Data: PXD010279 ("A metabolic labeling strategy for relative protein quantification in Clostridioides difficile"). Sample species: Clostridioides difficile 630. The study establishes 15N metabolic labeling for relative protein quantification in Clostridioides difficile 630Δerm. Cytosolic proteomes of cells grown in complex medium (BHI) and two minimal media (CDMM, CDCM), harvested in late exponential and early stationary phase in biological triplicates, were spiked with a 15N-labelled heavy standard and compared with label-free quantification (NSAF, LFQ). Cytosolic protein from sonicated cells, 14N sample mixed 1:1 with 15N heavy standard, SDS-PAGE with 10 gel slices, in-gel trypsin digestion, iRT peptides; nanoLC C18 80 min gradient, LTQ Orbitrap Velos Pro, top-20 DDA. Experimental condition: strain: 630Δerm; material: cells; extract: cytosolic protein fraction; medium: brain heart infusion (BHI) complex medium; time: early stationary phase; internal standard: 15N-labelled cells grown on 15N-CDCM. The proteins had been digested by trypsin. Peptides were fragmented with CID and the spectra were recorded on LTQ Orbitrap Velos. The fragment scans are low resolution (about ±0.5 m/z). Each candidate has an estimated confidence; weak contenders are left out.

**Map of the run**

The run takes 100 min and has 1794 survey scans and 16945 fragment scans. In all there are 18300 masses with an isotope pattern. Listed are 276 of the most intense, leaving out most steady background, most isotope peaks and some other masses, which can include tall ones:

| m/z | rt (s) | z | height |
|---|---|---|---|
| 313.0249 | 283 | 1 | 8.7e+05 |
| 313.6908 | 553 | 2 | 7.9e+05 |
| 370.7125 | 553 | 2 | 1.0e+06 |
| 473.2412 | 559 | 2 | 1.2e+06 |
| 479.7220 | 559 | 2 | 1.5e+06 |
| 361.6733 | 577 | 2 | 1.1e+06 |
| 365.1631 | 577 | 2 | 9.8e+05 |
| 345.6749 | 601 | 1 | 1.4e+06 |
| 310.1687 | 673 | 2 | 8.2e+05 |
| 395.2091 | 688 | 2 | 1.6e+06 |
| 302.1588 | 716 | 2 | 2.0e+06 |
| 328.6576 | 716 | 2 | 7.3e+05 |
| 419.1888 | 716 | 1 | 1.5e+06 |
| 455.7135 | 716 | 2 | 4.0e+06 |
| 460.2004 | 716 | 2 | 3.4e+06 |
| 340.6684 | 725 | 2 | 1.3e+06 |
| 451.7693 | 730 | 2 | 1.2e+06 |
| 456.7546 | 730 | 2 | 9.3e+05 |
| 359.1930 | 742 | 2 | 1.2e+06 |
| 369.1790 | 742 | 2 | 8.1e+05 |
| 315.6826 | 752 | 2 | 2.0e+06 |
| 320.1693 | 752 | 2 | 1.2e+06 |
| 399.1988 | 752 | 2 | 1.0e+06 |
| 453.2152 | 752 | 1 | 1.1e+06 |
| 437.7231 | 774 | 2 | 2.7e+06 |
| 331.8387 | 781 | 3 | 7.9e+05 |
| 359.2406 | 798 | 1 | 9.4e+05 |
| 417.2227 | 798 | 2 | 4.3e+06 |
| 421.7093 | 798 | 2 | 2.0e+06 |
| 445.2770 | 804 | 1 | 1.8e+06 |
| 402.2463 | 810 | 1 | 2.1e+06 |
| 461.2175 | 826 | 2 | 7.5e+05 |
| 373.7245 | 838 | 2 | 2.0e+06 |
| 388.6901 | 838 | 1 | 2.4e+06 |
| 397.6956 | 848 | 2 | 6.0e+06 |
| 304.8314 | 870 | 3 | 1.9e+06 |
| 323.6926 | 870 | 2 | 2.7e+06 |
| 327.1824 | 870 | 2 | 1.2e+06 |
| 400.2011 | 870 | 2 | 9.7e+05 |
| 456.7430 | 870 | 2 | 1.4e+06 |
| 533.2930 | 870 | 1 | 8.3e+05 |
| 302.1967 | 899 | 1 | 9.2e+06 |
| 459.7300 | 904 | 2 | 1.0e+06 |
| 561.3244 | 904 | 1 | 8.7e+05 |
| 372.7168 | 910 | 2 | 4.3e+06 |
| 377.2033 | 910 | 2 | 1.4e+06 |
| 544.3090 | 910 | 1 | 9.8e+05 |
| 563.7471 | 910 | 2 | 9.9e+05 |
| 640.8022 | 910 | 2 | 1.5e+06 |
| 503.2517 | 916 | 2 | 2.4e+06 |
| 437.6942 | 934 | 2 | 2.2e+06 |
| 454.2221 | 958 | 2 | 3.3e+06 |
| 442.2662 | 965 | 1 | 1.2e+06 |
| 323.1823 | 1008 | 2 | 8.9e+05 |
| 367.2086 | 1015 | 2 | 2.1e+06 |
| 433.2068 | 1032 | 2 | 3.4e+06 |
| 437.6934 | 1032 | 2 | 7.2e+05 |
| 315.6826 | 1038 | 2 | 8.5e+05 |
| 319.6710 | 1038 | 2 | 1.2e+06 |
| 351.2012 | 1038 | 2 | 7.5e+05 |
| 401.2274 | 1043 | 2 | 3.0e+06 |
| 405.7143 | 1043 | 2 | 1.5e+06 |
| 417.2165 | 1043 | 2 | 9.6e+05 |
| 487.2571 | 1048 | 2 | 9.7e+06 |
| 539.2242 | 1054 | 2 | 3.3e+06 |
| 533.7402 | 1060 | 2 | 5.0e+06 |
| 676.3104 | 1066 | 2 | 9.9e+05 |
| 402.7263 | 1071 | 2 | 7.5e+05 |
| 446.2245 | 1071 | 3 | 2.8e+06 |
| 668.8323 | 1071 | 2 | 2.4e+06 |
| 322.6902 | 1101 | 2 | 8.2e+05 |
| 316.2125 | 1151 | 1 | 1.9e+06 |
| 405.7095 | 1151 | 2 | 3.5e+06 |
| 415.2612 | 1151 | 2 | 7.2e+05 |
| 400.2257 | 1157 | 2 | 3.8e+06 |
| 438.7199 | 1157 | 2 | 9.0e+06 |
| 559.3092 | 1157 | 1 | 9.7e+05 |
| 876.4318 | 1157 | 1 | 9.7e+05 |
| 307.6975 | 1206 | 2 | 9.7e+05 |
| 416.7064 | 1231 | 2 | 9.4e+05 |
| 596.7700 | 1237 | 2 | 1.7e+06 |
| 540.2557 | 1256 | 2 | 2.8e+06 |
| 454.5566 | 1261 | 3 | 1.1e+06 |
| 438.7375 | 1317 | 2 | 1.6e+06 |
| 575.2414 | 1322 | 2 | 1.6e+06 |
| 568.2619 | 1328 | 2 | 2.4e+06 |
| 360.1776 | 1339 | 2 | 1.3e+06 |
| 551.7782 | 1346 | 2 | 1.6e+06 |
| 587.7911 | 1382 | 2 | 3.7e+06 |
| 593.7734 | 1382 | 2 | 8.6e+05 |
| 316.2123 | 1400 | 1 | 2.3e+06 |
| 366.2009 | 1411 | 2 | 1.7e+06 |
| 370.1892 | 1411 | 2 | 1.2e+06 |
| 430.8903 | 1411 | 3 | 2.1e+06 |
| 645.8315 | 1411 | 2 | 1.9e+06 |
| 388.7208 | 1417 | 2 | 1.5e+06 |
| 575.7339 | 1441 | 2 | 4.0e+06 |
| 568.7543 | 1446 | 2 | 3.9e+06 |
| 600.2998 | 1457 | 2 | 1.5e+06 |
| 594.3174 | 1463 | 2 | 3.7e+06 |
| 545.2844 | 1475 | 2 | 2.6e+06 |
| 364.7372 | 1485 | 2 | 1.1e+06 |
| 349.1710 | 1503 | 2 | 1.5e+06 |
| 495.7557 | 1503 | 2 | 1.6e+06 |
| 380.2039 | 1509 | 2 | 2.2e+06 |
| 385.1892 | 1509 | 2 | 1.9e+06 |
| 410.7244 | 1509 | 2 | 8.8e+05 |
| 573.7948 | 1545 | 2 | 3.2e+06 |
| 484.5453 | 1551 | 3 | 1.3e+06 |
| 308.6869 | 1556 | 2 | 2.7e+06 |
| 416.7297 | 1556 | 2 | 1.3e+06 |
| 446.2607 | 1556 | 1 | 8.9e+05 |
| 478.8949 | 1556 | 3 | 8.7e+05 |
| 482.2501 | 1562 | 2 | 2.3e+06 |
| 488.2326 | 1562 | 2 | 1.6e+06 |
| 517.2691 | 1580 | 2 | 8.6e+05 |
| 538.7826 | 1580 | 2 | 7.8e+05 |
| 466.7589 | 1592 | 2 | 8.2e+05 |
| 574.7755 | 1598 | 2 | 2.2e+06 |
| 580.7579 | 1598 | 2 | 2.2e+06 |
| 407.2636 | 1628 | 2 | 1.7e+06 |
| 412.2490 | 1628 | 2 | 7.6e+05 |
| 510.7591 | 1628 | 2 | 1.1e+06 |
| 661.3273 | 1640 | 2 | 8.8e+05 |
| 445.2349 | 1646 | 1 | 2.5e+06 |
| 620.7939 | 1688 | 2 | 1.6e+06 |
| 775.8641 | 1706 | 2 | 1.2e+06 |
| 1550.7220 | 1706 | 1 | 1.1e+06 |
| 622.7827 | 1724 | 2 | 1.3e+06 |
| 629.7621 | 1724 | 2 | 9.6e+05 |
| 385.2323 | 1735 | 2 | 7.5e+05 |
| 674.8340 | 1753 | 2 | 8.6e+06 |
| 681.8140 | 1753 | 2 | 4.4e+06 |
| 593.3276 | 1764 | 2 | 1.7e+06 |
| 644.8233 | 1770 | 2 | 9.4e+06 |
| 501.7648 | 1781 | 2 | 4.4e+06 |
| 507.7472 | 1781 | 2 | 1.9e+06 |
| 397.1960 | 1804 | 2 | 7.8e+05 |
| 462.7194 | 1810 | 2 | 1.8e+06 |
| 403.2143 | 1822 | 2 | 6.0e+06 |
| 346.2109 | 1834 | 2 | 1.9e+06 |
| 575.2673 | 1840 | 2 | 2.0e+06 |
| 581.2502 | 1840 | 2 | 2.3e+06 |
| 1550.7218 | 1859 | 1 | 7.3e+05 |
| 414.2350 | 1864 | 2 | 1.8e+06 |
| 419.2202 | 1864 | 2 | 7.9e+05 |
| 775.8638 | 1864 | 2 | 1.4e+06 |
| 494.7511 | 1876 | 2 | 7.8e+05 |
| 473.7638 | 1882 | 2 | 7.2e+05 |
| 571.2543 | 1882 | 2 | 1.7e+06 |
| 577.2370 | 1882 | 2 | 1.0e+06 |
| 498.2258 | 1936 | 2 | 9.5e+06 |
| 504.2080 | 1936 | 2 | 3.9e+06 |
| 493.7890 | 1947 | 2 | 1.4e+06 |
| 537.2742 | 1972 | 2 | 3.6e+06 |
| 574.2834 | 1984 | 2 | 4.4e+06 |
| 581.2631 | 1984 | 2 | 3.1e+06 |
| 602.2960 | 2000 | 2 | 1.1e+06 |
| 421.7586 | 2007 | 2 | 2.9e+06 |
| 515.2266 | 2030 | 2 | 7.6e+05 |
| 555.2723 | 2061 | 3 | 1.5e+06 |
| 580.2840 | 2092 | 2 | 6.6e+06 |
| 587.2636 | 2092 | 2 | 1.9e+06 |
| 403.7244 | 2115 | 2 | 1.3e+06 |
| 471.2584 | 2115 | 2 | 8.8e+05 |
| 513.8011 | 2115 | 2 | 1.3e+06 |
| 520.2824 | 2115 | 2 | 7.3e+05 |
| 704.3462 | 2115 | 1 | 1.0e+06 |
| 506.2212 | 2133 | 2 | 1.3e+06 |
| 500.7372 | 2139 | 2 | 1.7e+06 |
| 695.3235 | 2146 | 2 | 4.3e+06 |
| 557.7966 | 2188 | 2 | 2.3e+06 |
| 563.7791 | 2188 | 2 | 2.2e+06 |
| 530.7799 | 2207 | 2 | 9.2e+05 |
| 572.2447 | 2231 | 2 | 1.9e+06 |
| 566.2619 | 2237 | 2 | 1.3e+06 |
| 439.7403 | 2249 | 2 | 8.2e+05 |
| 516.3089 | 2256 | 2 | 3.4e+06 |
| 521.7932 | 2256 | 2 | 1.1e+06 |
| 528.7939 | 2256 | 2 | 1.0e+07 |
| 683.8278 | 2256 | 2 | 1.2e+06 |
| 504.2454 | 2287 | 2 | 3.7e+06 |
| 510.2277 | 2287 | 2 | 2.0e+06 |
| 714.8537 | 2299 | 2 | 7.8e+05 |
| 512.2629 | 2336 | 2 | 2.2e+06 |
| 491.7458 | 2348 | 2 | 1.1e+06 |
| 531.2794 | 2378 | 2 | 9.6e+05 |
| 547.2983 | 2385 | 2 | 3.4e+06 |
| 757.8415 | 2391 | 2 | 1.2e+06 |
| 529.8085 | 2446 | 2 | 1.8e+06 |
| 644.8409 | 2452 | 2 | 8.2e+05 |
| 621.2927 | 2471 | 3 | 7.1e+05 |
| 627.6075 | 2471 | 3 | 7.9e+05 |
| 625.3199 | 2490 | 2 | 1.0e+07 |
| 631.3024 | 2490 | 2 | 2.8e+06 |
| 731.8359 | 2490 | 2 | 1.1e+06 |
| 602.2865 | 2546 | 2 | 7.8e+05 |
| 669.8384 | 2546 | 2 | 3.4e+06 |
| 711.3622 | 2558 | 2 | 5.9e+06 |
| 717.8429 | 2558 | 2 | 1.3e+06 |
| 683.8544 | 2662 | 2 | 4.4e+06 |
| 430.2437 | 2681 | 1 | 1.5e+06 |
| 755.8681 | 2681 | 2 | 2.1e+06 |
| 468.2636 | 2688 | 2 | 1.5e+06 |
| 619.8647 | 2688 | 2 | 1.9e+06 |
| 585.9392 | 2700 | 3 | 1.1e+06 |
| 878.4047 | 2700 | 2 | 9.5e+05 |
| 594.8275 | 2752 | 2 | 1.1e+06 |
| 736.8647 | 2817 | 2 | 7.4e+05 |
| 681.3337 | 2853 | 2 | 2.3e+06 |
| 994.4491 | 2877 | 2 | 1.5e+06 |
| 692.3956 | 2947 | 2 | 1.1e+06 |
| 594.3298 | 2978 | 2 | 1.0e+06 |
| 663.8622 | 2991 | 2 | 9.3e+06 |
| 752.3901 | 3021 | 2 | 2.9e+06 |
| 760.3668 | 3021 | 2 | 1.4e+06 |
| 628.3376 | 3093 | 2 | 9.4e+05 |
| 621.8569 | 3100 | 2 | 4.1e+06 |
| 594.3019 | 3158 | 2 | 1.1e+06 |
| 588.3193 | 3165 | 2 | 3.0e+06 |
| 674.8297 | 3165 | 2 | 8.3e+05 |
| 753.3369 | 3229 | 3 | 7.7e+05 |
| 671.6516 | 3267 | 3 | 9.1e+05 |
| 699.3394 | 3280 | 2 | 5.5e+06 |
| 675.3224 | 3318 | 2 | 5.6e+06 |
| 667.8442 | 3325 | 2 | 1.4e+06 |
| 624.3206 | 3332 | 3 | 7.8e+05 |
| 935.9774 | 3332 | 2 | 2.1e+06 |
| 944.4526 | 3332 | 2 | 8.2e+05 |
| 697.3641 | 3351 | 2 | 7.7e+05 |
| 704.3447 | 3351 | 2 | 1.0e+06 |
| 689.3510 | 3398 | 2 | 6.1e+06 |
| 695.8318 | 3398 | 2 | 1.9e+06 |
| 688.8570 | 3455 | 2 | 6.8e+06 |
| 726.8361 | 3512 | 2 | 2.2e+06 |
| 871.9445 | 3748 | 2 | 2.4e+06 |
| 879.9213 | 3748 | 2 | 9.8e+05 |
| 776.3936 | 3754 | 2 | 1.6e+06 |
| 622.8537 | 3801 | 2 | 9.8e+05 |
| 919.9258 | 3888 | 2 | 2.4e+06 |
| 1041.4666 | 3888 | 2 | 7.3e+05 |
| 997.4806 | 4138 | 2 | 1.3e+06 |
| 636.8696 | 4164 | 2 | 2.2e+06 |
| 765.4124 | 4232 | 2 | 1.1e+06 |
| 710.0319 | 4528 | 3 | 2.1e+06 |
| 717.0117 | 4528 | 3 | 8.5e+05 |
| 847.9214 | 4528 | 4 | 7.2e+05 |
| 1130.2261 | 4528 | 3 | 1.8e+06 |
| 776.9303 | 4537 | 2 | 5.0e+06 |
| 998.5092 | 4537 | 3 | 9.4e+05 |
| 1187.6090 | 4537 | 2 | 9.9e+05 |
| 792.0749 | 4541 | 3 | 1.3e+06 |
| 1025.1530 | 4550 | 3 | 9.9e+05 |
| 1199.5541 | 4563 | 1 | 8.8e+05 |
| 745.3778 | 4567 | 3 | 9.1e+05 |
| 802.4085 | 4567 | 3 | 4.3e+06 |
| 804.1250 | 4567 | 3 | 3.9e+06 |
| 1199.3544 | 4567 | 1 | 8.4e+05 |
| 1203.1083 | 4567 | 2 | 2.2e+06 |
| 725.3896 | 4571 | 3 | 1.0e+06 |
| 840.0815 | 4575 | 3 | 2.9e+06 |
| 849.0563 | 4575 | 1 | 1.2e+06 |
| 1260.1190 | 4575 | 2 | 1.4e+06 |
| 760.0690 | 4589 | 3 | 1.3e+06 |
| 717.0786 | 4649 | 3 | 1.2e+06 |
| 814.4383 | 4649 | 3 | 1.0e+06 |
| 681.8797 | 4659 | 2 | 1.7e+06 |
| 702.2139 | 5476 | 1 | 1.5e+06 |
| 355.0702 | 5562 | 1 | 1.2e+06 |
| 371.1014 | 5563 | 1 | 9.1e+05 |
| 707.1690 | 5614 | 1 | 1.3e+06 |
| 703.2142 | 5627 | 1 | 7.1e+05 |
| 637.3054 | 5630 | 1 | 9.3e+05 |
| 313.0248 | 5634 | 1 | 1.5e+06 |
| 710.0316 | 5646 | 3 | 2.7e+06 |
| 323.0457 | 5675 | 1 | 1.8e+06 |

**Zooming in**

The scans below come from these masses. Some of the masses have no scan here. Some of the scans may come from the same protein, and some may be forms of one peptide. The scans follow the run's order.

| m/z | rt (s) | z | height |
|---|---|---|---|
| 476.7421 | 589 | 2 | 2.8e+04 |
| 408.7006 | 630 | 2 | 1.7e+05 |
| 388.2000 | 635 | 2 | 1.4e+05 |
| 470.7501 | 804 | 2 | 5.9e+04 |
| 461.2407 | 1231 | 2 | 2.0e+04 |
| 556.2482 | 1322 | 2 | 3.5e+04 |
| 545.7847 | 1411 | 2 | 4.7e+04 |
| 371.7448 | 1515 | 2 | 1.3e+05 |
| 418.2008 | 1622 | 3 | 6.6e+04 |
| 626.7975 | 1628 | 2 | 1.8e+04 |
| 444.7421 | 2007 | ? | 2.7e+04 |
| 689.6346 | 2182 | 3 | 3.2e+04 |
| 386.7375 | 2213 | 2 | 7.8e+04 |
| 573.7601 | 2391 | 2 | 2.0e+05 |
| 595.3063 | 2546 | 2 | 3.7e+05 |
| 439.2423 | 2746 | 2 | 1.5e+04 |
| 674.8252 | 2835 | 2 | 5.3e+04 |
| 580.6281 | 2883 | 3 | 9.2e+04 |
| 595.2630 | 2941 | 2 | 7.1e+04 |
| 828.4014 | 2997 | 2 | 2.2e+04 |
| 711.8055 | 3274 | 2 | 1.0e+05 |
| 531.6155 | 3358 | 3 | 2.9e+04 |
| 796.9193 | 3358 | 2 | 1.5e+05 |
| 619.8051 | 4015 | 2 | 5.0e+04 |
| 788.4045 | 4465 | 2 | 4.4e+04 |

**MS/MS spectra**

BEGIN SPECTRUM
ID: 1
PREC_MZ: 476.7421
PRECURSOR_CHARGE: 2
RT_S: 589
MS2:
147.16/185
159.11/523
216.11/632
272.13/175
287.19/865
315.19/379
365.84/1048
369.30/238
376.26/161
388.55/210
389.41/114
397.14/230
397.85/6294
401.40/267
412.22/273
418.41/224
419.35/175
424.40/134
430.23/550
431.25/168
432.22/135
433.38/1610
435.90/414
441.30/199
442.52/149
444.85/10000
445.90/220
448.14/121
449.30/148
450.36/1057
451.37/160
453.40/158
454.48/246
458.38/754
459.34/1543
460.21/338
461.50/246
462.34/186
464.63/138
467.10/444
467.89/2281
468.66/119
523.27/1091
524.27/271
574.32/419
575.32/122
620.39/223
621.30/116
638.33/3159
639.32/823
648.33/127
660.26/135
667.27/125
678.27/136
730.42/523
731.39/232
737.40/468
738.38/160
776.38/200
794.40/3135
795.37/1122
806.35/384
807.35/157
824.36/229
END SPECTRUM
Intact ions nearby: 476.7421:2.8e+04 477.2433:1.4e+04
Assigned peaks: 397.85 [y7²⁺], 638.33 [y5], 794.40 [y7], 467.89 [parent-H2O²⁺], 433.38 [y8²⁺], 795.37 [y7 isotope], 523.27 [y4], 287.19 [a4], 639.32 [y5 isotope], 216.11 [b3], 430.23 [b5], 159.11 [b2], 737.40 [y6], 806.35 [b8], 315.19 [b4], 412.22 [b5-H2O], 524.27 [y4 isotope], 369.30 [y6²⁺], 620.39 [y5-H2O], 776.38 [y7-H2O], 431.25 [b5 isotope], 738.38 [y6 isotope], 807.35 [b8 isotope]
ID: SAGVDM(ox)TKK, probability 99%

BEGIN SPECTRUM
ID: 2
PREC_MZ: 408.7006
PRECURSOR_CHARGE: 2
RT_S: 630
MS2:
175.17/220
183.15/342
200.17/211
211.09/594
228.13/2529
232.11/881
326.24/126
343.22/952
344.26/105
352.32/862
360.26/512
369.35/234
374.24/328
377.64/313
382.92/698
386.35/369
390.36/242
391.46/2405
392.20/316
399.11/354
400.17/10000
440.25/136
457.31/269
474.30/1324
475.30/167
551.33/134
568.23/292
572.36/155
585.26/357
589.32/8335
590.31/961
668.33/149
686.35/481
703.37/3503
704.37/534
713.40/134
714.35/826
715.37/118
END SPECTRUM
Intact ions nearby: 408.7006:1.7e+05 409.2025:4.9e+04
Assigned peaks: 400.17 [parent-H2O²⁺], 589.32 [y5], 703.37 [y6], 228.13 [b2], 474.30 [y4], 590.31 [y5 isotope], 343.22 [b3], 232.11 [y2], 352.32 [y6²⁺], 211.09 [b2-NH3], 704.37 [y6 isotope], 360.26 [y3], 686.35 [y6-NH3], 585.26 [b5], 568.23 [b5-NH3], 175.17 [y1], 200.17 [a2], 475.30 [y4 isotope], 440.25 [b4-NH3]
ID: INDNQGR, probability 99%

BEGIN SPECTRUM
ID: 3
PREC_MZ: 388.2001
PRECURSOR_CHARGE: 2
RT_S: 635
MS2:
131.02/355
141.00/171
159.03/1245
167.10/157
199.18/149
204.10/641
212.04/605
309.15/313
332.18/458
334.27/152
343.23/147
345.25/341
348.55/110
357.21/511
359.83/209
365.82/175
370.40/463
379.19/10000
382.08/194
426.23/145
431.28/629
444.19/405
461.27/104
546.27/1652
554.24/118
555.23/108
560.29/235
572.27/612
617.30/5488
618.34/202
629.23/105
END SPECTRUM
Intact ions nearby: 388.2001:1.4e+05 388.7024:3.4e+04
Assigned peaks: 379.19 [parent-H2O²⁺], 617.30 [y6], 546.27 [y5], 159.03 [b2], 204.10 [y2], 431.28 [y4], 572.27 [b6], 212.04 [b3-H2O], 332.18 [y3], 444.19 [b5], 131.02 [a2], 345.25 [b4], 309.15 [y6²⁺], 359.83 [y7²⁺], 618.34 [y6 isotope], 629.23 [b7]
ID: GTADVQGK, probability 99%

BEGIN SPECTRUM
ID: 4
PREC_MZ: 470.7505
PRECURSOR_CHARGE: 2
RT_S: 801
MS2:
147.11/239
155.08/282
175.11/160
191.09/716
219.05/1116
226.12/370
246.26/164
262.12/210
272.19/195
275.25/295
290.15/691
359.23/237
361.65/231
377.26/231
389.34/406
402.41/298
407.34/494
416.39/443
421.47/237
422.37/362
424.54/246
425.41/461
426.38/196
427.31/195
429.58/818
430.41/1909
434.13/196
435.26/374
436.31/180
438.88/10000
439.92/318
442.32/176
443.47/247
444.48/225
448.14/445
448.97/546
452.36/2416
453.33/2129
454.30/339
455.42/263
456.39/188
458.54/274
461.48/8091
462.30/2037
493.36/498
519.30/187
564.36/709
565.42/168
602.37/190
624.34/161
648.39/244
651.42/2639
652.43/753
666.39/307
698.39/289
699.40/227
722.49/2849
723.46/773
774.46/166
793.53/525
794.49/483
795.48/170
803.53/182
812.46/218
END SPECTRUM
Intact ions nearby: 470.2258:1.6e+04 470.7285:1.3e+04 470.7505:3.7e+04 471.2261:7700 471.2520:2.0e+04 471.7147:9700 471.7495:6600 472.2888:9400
Assigned peaks: 461.48 [parent-H2O²⁺], 722.49 [y7], 651.42 [y6], 219.05 [b2], 723.46 [y7 isotope], 652.43 [y6 isotope], 191.09 [a2], 564.36 [y5], 290.15 [b3], 793.53 [y8], 493.36 [y4], 448.14 [b5], 422.37 [y3], 666.39 [b7], 275.25 [y2], 648.39 [b7-H2O], 147.11 [y1], 359.23 [b4-H2O], 377.26 [b4], 262.12 [a3], 519.30 [b6], 565.42 [y5 isotope]
ID: M(ox)AASAAFKK, probability 99%

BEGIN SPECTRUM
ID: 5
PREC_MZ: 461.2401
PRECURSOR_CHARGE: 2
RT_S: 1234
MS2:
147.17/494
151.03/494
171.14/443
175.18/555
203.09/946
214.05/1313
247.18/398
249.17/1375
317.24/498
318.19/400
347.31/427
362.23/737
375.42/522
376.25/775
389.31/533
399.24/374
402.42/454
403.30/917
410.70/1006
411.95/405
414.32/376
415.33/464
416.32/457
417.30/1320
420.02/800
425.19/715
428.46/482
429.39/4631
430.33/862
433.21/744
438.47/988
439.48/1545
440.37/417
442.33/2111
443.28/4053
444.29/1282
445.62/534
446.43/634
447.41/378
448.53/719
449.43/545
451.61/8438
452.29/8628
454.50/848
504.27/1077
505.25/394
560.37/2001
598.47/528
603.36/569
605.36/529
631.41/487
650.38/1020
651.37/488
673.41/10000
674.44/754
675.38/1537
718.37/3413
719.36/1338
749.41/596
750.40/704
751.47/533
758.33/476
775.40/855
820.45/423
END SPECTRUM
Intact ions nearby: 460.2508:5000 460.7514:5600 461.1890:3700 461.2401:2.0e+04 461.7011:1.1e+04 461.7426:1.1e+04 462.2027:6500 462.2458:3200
Assigned peaks: 673.41 [y6], 452.29 [parent-H2O²⁺], 560.37 [y5], 249.17 [b2], 410.70 [y7²⁺], 775.40 [b7], 674.44 [y6 isotope], 362.23 [b3], 446.43 [y4], 605.36 [b5], 317.24 [y3], 147.17 [y1], 758.33 [b7-NH3], 820.45 [y7]
ID: TM(ox)LNEAVK, probability 99%

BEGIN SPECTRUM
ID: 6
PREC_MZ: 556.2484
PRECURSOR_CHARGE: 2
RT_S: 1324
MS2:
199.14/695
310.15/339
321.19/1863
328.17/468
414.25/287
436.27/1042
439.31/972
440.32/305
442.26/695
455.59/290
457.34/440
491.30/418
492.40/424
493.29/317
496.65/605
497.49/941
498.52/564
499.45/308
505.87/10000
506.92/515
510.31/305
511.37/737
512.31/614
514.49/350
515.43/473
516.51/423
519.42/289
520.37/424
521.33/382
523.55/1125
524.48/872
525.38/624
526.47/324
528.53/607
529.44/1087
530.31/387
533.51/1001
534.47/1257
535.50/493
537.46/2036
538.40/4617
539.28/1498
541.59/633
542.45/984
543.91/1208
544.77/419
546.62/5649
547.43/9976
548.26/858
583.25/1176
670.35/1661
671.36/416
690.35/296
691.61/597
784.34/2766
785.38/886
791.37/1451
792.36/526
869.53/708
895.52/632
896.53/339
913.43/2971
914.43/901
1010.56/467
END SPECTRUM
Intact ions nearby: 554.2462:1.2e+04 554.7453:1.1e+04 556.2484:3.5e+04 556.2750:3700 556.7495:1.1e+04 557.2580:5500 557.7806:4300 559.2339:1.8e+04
Assigned peaks: 505.87 [y9²⁺], 547.43 [parent-H2O²⁺], 913.43 [y8], 784.34 [y7], 321.19 [y3], 670.35 [y6], 791.37 [b7], 583.25 [y5], 436.27 [y4], 914.43 [y8 isotope], 785.38 [y7 isotope], 199.14 [b2], 442.26 [b4], 895.52 [y8-H2O], 792.36 [b7 isotope], 328.17 [b3], 1010.56 [y9], 457.34 [y8²⁺], 671.36 [y6 isotope], 896.53 [y8-H2O isotope], 310.15 [b3-H2O], 414.25 [a4]
ID: TPENSFDSSK, probability 99%

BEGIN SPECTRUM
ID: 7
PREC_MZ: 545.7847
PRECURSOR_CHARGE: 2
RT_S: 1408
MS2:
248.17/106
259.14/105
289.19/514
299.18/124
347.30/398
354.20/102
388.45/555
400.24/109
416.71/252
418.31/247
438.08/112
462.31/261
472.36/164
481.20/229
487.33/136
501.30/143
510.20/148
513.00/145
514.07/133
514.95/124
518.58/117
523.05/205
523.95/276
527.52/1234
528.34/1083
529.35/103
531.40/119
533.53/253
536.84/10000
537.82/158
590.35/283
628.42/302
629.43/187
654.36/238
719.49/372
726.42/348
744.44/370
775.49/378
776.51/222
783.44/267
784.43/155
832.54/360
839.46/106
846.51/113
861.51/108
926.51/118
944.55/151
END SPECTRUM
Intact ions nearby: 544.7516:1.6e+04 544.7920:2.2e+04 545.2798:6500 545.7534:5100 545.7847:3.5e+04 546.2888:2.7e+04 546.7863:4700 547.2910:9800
Assigned peaks: 536.84 [parent-H2O²⁺], 347.30 [y3], 719.49 [y6], 744.44 [b6], 832.54 [y7], 726.42 [b6-H2O], 590.35 [y5], 462.31 [y4], 416.71 [y7²⁺]
ID: EEIEKDISK, probability 99%

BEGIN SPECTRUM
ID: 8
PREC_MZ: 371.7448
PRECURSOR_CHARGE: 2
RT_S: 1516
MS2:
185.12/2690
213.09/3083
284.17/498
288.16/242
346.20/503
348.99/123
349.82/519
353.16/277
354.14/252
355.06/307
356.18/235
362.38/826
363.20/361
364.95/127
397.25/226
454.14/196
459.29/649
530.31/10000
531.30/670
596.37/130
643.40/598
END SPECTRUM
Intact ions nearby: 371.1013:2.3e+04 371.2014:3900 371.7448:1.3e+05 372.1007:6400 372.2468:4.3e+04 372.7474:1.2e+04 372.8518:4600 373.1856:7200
Assigned peaks: 530.31 [y5], 213.09 [b2], 185.12 [a2], 362.38 [parent-H2O²⁺], 531.30 [y5 isotope], 459.29 [y4], 643.40 [y6], 346.20 [y3], 284.17 [b3], 397.25 [b4], 596.37 [b6]
ID: VLAIAQK, probability 98%

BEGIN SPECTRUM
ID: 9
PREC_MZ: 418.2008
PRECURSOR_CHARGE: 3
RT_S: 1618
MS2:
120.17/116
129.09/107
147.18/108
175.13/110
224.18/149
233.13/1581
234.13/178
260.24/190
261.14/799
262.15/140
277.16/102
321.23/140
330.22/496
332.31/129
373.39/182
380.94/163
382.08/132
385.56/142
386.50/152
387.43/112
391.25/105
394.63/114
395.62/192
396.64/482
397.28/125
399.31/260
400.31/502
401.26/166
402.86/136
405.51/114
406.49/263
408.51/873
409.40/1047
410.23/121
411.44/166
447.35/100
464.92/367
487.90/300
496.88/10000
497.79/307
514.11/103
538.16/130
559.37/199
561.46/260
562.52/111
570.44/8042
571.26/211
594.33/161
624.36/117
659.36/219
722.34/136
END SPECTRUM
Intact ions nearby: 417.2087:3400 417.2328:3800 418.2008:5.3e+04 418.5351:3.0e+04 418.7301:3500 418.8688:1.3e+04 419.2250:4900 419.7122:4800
Assigned peaks: 496.88 [y9²⁺], 570.44 [y10²⁺], 233.13 [a2], 261.14 [b2], 330.22 [y6²⁺], 487.90 [y9-H2O²⁺], 561.46 [y10-H2O²⁺], 659.36 [y6]
ID: IFGM(ox)EPDDKGK, probability 99%

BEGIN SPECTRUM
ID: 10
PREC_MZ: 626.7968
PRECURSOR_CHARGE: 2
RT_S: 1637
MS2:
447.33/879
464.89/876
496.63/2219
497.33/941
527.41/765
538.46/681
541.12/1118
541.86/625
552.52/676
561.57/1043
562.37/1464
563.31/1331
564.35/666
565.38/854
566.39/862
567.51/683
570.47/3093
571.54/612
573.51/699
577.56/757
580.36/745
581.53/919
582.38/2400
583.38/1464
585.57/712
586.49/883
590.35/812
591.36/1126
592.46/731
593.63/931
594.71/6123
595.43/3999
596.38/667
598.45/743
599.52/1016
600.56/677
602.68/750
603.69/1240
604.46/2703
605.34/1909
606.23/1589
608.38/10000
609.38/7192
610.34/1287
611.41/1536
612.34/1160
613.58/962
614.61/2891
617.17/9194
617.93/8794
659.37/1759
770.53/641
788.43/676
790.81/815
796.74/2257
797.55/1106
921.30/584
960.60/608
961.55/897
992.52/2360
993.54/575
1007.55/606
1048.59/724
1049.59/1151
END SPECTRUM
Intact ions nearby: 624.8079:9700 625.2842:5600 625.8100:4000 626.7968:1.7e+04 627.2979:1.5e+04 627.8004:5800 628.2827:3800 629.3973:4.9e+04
Assigned peaks: 570.47 [y10²⁺], 992.52 [y9], 659.37 [y6], 562.37 [y5], 1049.59 [b9], 447.33 [y4], 770.53 [y7-H2O], 921.30 [b8], 993.54 [y9 isotope]
ID: IFGM(ox)EPDDKGK, probability 99%

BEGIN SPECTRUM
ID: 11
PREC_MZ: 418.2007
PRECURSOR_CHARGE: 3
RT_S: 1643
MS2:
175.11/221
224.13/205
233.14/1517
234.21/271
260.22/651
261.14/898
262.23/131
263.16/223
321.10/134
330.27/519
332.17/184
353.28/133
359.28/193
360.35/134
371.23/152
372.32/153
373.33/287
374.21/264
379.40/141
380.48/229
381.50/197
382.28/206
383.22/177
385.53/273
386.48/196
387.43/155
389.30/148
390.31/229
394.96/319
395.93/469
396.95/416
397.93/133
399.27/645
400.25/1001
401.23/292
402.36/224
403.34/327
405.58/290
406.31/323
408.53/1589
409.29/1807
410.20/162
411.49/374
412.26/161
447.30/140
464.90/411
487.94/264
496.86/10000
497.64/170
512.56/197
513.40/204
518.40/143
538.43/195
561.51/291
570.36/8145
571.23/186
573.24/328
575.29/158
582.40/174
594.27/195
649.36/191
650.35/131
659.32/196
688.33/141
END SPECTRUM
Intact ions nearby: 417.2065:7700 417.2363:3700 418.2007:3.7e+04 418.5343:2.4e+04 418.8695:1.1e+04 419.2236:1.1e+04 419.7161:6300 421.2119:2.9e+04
Same precursor as scan 9 and at about the same time. Recurring here: that scan's b2, y6²⁺, y9²⁺ and y10²⁺.
Assigned peaks: 496.86 [y9²⁺], 570.36 [y10²⁺], 233.14 [a2 or b4²⁺], 261.14 [b2], 330.27 [y6²⁺]
ID: IFGM(ox)EPDDKGK, probability 99%

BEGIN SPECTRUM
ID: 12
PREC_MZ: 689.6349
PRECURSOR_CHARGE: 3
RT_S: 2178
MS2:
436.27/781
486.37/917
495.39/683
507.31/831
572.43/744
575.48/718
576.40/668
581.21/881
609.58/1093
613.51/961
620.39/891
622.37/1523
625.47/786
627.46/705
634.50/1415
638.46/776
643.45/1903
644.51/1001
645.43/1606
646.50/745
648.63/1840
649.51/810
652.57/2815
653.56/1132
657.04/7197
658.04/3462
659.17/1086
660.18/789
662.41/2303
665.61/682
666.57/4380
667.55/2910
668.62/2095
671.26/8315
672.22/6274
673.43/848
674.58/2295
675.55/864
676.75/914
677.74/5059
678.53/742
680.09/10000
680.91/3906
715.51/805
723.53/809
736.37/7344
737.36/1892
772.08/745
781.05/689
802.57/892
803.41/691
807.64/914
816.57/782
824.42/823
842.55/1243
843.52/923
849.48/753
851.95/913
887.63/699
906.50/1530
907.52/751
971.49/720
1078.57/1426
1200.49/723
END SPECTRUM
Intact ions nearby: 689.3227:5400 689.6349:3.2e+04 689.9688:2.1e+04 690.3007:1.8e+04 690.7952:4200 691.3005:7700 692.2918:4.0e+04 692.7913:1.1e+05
Assigned peaks: 736.37 [y7], 666.57 [b13²⁺], 737.36 [y7 isotope], 906.50 [y9], 622.37 [y6], 1078.57 [y11], 842.55 [b8], 613.51 [y12²⁺], 807.64 [b16-H2O²⁺], 851.95 [b17²⁺], 620.39 [b6-H2O], 581.21 [b11²⁺], 507.31 [y5], 824.42 [b8-H2O], 723.53 [b14²⁺], 715.51 [y14²⁺], 816.57 [b16²⁺], 436.27 [y4], 638.46 [b6], 849.48 [y8], 907.52 [y9 isotope], 772.08 [b15-H2O²⁺], 572.43 [b11-H2O²⁺], 1200.49 [b12-H2O], 971.49 [b9-H2O], 887.63 [b18²⁺], 781.05 [b15²⁺], 495.39 [b9²⁺]
ID: ENGHTVGFM(ox)GDGINDAAAM(ox)K, probability 99%

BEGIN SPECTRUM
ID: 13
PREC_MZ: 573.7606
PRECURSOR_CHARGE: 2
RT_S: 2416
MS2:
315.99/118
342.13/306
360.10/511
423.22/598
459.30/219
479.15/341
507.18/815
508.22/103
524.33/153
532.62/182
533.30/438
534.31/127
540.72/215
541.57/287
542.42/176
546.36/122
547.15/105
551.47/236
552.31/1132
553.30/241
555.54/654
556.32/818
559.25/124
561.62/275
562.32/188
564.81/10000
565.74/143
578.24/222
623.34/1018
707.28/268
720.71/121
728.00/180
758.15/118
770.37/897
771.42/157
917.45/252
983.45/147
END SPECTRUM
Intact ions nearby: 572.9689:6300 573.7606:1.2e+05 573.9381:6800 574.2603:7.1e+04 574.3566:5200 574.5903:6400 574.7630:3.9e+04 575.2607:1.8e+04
Assigned peaks: 564.81 [parent-H2O²⁺], 552.31 [y4], 623.34 [y5], 770.37 [y6], 507.18 [b4-NH3], 423.22 [y3], 360.10 [b3-NH3], 707.28 [b6-NH3], 917.45 [y7], 553.30 [y4 isotope], 578.24 [b5-NH3], 459.30 [y7²⁺], 771.42 [y6 isotope], 508.22 [b4-NH3 isotope]
ID: QTM(ox)FAEFEK, probability 99%

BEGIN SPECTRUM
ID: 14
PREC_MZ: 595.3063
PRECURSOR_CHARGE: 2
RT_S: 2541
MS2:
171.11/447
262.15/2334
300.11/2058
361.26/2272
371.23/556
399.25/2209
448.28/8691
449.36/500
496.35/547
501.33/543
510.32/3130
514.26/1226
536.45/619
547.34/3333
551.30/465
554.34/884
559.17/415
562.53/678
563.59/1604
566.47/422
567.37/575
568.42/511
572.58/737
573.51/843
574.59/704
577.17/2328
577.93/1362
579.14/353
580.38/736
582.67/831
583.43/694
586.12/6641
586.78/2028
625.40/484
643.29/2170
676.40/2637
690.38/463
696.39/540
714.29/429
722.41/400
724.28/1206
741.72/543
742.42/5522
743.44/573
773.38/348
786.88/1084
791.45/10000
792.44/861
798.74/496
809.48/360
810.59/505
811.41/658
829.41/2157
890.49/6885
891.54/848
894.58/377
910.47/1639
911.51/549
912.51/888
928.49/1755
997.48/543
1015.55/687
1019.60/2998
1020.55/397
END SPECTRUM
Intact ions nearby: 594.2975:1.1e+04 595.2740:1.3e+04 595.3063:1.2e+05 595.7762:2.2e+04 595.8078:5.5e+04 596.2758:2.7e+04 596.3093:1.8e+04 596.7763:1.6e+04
Assigned peaks: 791.45 [y7], 448.28 [y4], 890.49 [y8], 586.12 [parent-H2O²⁺], 742.42 [b7], 547.34 [y5], 510.32 [y9²⁺], 1019.60 [y9], 676.40 [y6], 262.15 [y2], 361.26 [y3], 399.25 [b4], 643.29 [b6], 829.41 [b8], 300.11 [b3], 928.49 [b9], 910.47 [b9-H2O], 514.26 [b5], 724.28 [b7-H2O], 792.44 [y7 isotope], 891.54 [y8 isotope], 1015.55 [b10], 811.41 [b8-H2O], 743.44 [b7 isotope], 371.23 [a4], 911.51 [b9-H2O isotope], 496.35 [b5-H2O], 997.48 [b10-H2O], 449.36 [y4 isotope], 625.40 [b6-H2O], 171.11 [b2], 1020.55 [y9 isotope], 773.38 [y7-H2O]
ID: GLEVDEVSVSR, probability 99%

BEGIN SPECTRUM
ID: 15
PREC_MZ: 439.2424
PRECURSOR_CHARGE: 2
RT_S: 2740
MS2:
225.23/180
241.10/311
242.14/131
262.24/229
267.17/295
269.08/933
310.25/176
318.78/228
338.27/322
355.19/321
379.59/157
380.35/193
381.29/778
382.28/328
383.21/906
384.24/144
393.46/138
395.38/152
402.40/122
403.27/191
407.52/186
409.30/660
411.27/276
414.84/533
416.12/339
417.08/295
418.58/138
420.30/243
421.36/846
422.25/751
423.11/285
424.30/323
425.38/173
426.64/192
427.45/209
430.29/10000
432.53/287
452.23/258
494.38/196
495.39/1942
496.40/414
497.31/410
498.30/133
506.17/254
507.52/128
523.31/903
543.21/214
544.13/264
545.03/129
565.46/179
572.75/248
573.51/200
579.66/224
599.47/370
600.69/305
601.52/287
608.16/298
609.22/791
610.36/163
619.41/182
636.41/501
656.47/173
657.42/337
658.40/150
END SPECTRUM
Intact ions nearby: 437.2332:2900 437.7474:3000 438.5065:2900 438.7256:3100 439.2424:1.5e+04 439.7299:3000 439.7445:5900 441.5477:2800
Assigned peaks: 430.29 [parent-H2O²⁺], 523.31 [y4], 409.30 [y3], 636.41 [y5], 599.47 [b5-NH3], 338.27 [b3-NH3], 355.19 [b3], 452.23 [b4-NH3], 262.24 [y2]
ID: QLLNFDK, probability 90%

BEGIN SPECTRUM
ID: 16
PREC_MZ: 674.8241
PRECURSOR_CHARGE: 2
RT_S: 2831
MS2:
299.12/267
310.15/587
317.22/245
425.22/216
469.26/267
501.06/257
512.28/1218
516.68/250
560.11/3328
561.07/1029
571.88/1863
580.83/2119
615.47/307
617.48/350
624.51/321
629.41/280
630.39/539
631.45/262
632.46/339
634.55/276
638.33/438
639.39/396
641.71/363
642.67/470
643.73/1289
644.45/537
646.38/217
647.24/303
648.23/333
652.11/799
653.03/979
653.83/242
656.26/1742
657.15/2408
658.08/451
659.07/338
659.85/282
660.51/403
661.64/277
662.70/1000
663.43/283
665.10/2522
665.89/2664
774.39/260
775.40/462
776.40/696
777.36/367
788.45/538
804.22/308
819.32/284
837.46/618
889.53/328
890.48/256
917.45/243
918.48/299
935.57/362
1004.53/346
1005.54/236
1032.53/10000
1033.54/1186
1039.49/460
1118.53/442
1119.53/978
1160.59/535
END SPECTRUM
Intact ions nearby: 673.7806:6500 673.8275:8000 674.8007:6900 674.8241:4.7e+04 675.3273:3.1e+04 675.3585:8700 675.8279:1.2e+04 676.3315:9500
Assigned peaks: 1032.53 [y8], 665.89 [parent-H2O²⁺], 580.83 [y9²⁺], 571.88 [y9-H2O²⁺], 656.26 [b6-H2O], 512.28 [y4], 1033.54 [y8 isotope], 837.46 [b7], 310.15 [y2], 788.45 [y6], 1160.59 [y9], 1039.49 [b9], 935.57 [y7], 918.48 [y7-NH3], 299.12 [b3-H2O], 317.22 [b3], 917.45 [y7-H2O], 646.38 [a6], 425.22 [y3]
ID: TSQPFLYSDYK, probability 99%

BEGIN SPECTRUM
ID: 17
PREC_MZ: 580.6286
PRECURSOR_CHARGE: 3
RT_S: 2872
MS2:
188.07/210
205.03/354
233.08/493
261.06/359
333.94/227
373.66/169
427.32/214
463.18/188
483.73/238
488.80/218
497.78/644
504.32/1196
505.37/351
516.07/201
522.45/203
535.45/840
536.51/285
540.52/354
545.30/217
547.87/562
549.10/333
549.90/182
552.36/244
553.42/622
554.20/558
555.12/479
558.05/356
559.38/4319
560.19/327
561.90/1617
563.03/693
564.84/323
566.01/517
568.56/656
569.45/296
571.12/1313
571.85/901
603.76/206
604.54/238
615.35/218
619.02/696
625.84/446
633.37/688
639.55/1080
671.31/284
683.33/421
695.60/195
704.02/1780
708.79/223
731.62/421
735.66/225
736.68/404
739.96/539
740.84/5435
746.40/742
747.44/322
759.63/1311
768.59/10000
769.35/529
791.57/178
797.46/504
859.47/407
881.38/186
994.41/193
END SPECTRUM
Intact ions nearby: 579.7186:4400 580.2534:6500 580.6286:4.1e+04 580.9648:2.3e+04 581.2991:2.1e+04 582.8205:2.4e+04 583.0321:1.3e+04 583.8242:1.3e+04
Assigned peaks: 768.59 [y13²⁺], 704.02 [y12²⁺], 561.90 [y14³⁺], 759.63 [y13-H2O²⁺], 504.32 [y4], 639.55 [y11²⁺], 535.45 [y9²⁺], 746.40 [y6], 619.02 [b11²⁺], 633.37 [y5], 497.78 [b9²⁺], 797.46 [b14²⁺], 859.47 [y7], 205.03 [b2], 505.37 [y4 isotope], 747.44 [y6 isotope], 671.31 [b6], 615.35 [y5-H2O], 994.41 [b9], 463.18 [b4], 881.38 [b8]
ID: GM(ox)EEAHPILLEPIM(ox)K, probability 99%

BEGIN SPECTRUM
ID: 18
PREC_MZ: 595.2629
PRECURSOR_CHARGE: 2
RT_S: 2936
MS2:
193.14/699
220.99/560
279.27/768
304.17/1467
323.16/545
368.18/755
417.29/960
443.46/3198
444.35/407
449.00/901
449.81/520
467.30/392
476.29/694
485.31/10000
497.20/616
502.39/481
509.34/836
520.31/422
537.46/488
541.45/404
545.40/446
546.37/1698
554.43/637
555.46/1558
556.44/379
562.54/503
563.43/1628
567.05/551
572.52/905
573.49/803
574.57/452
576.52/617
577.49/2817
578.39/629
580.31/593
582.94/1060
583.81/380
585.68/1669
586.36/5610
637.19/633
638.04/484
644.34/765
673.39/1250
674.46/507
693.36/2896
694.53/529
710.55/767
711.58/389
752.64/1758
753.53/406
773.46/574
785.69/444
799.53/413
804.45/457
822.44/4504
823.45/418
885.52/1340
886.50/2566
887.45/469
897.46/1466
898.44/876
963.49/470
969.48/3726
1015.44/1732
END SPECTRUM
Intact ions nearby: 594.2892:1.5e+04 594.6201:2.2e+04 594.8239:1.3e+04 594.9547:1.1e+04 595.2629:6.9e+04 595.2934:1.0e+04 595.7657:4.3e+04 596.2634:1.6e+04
Assigned peaks: 485.31 [y7²⁺], 586.36 [parent-H2O²⁺], 822.44 [y6], 969.48 [y7], 693.36 [y5], 886.50 [b7], 1015.44 [b8], 546.37 [y4], 304.17 [y2], 417.29 [y3], 644.34 [b5], 368.18 [b3], 193.14 [a2], 497.20 [b4], 773.46 [b6], 220.99 [b2], 694.53 [y5 isotope], 887.45 [b7 isotope], 804.45 [y6-H2O], 823.45 [y6 isotope]
ID: GYFEM(ox)ELER, probability 99%

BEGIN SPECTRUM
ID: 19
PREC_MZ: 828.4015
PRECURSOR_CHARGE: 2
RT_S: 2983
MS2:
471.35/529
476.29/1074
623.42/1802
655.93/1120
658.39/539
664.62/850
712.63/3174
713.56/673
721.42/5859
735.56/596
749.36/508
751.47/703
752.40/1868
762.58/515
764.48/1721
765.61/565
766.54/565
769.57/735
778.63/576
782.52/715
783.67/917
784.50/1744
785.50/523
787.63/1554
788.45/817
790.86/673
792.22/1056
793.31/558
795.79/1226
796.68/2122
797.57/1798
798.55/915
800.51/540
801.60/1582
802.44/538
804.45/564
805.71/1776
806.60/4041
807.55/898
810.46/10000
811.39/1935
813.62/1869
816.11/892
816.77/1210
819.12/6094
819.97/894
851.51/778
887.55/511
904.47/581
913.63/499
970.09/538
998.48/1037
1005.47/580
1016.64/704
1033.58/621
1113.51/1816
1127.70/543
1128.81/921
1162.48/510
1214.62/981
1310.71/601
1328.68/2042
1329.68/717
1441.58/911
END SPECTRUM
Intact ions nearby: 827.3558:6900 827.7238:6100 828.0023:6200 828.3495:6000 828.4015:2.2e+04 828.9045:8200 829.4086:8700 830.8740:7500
Assigned peaks: 819.12 [parent-H2O²⁺], 721.42 [y13²⁺], 712.63 [y13-H2O²⁺], 1328.68 [y12], 752.40 [y7], 1113.51 [y10], 623.42 [y6], 655.93 [y12-H2O²⁺], 476.29 [y5], 998.48 [y9], 1214.62 [y11], 1441.58 [y13], 851.51 [y8], 1329.68 [y12 isotope], 1016.64 [b9-NH3], 1033.58 [b9], 1310.71 [y12-H2O], 904.47 [b8], 1005.47 [a9], 658.39 [b6], 887.55 [b8-NH3]
ID: TILNTDM(ox)VEFGGNTK, probability 99%

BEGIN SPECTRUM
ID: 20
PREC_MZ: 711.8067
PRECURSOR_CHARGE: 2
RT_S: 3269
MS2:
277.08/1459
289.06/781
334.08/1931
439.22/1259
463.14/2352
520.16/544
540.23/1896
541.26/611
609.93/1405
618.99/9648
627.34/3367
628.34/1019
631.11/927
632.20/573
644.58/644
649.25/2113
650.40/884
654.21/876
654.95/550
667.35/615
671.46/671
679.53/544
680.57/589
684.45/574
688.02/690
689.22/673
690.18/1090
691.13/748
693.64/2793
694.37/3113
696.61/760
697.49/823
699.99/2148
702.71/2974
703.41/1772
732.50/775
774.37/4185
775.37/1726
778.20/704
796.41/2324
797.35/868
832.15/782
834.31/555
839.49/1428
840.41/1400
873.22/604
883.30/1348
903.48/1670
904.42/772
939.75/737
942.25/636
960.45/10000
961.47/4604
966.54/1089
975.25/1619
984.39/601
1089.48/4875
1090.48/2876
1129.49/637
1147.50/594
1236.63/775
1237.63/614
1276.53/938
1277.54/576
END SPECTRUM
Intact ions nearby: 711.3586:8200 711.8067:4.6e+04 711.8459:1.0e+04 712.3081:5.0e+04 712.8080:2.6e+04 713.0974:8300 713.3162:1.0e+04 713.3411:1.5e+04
Assigned peaks: 960.45 [y8], 618.99 [y10²⁺], 1089.48 [y9], 961.47 [y8 isotope], 774.37 [y6], 627.34 [y5], 702.71 [parent-H2O²⁺], 1090.48 [y9 isotope], 463.14 [b4], 796.41 [b7], 649.25 [b6], 334.08 [b3], 540.23 [y4], 775.37 [y6 isotope], 903.48 [y7], 609.93 [y10-H2O²⁺], 883.30 [b8], 439.22 [y3], 628.34 [y5 isotope], 1276.53 [b11], 650.40 [b6 isotope], 654.21 [y11²⁺], 797.35 [b7 isotope], 1236.63 [y10], 904.42 [y7 isotope], 1129.49 [b10-H2O], 1237.63 [y10 isotope], 541.26 [y4 isotope], 984.39 [b9], 1147.50 [b10], 1277.54 [b11 isotope], 520.16 [b5]
ID: DAFEGEFSTYEK, probability 99%

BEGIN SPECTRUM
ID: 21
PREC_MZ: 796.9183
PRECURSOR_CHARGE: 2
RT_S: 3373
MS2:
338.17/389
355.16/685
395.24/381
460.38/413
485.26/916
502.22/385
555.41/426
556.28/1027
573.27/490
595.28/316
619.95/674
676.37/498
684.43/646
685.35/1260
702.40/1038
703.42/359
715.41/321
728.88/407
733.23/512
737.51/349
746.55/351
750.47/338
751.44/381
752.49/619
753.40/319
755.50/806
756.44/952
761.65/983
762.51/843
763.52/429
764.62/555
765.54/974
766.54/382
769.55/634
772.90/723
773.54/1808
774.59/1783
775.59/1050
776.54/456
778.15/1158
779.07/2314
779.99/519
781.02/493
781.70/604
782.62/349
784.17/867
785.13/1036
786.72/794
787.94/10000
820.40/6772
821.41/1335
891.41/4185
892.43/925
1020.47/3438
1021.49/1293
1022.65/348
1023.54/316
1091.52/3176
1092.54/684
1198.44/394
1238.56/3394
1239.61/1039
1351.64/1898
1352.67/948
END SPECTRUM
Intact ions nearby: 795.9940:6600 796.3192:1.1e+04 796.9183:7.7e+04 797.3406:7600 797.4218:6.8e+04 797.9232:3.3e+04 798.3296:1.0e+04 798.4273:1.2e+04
Assigned peaks: 787.94 [parent-H2O²⁺], 820.40 [y7], 891.41 [y8], 1020.47 [y9], 1238.56 [y11], 1091.52 [y10], 1351.64 [y12], 773.54 [b7], 821.41 [y7 isotope], 1021.49 [y9 isotope], 685.35 [b6-NH3], 1239.61 [y11 isotope], 702.40 [b6], 556.28 [b5-NH3], 756.44 [b7-NH3], 1352.67 [y12 isotope], 892.43 [y8 isotope], 485.26 [b4-NH3], 755.50 [b7-H2O], 355.16 [b3], 1092.54 [y10 isotope], 619.95 [y11²⁺], 684.43 [b6-H2O], 676.37 [y12²⁺], 573.27 [b5], 555.41 [b5-H2O], 338.17 [b3-NH3], 502.22 [b4], 395.24 [y3], 703.42 [b6 isotope], 595.28 [y5]
ID: QIIFAEAPQAETFK, probability 99%

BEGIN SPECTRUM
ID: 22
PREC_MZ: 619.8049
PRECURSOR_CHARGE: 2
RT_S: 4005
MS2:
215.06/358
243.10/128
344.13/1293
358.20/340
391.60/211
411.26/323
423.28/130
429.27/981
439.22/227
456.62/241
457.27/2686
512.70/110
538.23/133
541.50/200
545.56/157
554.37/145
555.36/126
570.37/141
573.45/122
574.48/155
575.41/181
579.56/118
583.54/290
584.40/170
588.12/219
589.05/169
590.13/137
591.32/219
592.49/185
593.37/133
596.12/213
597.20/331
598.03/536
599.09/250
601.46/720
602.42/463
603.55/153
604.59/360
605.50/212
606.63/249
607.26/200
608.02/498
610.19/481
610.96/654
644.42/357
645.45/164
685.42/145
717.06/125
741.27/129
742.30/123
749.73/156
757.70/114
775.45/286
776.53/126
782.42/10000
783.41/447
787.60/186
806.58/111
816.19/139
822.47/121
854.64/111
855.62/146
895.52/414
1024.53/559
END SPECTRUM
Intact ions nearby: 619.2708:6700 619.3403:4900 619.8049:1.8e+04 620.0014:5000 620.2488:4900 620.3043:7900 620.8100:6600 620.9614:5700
Assigned peaks: 782.42 [y6], 457.27 [b4], 344.13 [b3], 429.27 [a4], 610.96 [parent-H2O²⁺], 1024.53 [y8], 783.41 [y6 isotope], 895.52 [y7], 215.06 [b2], 439.22 [b4-H2O]
ID: VDEIPFDFTR, probability 99%

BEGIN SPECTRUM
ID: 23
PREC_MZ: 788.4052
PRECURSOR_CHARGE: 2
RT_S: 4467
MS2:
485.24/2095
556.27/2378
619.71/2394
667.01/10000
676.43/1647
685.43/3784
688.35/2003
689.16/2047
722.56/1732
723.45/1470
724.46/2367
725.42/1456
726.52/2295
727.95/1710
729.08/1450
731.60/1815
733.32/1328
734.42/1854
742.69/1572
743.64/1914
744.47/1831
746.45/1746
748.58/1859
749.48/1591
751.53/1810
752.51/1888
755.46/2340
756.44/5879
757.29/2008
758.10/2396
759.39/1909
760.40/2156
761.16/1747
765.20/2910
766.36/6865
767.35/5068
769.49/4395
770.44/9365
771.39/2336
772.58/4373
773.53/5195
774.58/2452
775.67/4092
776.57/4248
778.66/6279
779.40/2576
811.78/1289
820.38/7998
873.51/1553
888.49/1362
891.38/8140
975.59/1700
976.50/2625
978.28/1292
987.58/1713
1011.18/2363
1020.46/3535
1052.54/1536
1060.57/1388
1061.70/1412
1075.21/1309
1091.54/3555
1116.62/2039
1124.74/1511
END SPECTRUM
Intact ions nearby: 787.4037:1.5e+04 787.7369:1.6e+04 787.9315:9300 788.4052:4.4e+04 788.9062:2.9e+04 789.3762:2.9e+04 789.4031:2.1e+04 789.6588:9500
Compared with scan 21, this peptide measures about 17.03 Da lighter. Recurring here: scan 21's y7, y8, y9, y10 and y12²⁺. Moved by the same mass: that scan's b4 to 485.24, b5 to 556.27, b6 to 685.43, b7 to 756.44.
Assigned peaks: 891.38 [y8], 820.38 [y7], 756.44 [b7], 685.43 [b6], 1091.54 [y10], 1020.46 [y9], 779.40 [parent-H2O²⁺], 556.27 [b5], 485.24 [b4], 757.29 [b7 isotope], 676.43 [y12²⁺], 1052.54 [b10]
ID: (pyro)-QIIFAEAPQAETFK, probability 99%

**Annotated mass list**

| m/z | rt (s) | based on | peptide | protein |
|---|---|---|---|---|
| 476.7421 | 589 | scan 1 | SAGVDM(ox)TKK | Oligopeptidase F (Q180B4) |
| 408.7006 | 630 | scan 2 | INDNQGR | Oligopeptidase F (Q180B4) |
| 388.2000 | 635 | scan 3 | GTADVQGK | fusA1 |
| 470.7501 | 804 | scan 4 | M(ox)AASAAFKK | fusA1 |
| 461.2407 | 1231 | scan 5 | TM(ox)LNEAVK | Vitamin B12-dependent ribonucleotide reductase (Q18BC3) |
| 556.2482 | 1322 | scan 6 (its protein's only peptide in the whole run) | TPENSFDSSK | cwp20 (rests on one peptide) |
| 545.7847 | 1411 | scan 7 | EEIEKDISK | Oligopeptidase F (Q180B4) |
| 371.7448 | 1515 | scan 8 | VLAIAQK | mgtA |
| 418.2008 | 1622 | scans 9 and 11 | IFGM(ox)EPDDKGK | fusA1 |
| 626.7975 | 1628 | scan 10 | IFGM(ox)EPDDKGK | fusA1 |
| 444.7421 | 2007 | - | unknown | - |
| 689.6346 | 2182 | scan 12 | ENGHTVGFM(ox)GDGINDAAAM(ox)K | mgtA |
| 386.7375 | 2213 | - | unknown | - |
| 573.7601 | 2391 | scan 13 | QTM(ox)FAEFEK | Oligopeptidase F (Q180B4) |
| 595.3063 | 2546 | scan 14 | GLEVDEVSVSR | mgtA |
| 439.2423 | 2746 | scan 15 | QLLNFDK | glgB |
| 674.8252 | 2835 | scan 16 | TSQPFLYSDYK | Oligopeptidase F (Q180B4) |
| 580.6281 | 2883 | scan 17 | GM(ox)EEAHPILLEPIM(ox)K | fusA1 |
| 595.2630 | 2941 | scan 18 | GYFEM(ox)ELER | fusA1 |
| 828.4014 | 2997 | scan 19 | TILNTDM(ox)VEFGGNTK | glgB |
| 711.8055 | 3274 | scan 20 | DAFEGEFSTYEK | Oligopeptidase F (Q180B4) |
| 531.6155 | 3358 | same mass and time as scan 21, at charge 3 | QIIFAEAPQAETFK | fusA1 |
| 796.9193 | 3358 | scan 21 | QIIFAEAPQAETFK | fusA1 |
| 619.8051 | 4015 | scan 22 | VDEIPFDFTR | mgtA |
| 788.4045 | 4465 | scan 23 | (pyro)-QIIFAEAPQAETFK | fusA1 |

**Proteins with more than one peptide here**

- Scans 1, 2, 7, 13, 16 and 20: 6 peptides of Oligopeptidase F (CD630_32690, Q180B4). These scans cover residues 24-32, 85-91, 212-223, 399-409, 456-464 and 565-573 of its 594 residues.
- Scans 3, 4, 9, 10, 11, 17, 18, 21 and 23: 6 peptides of Elongation factor G (EF-G) (fusA1, Q18CA6). These scans cover residues 438-445, 531-554, 578-602 and 615-623 of its 642 residues.
- Scans 8, 12, 14 and 22: 4 peptides of Magnesium-transporting ATPase, P-type 1 (mgtA, Q180M0). These scans cover residues 48-58, 439-448, 511-517 and 630-649 of its 921 residues.
- Scans 15 and 19: 2 peptides of 1,4-alpha-glucan branching enzyme (glgB, Q182L3). These scans cover residues 550-556 and 618-632 of its 667 residues.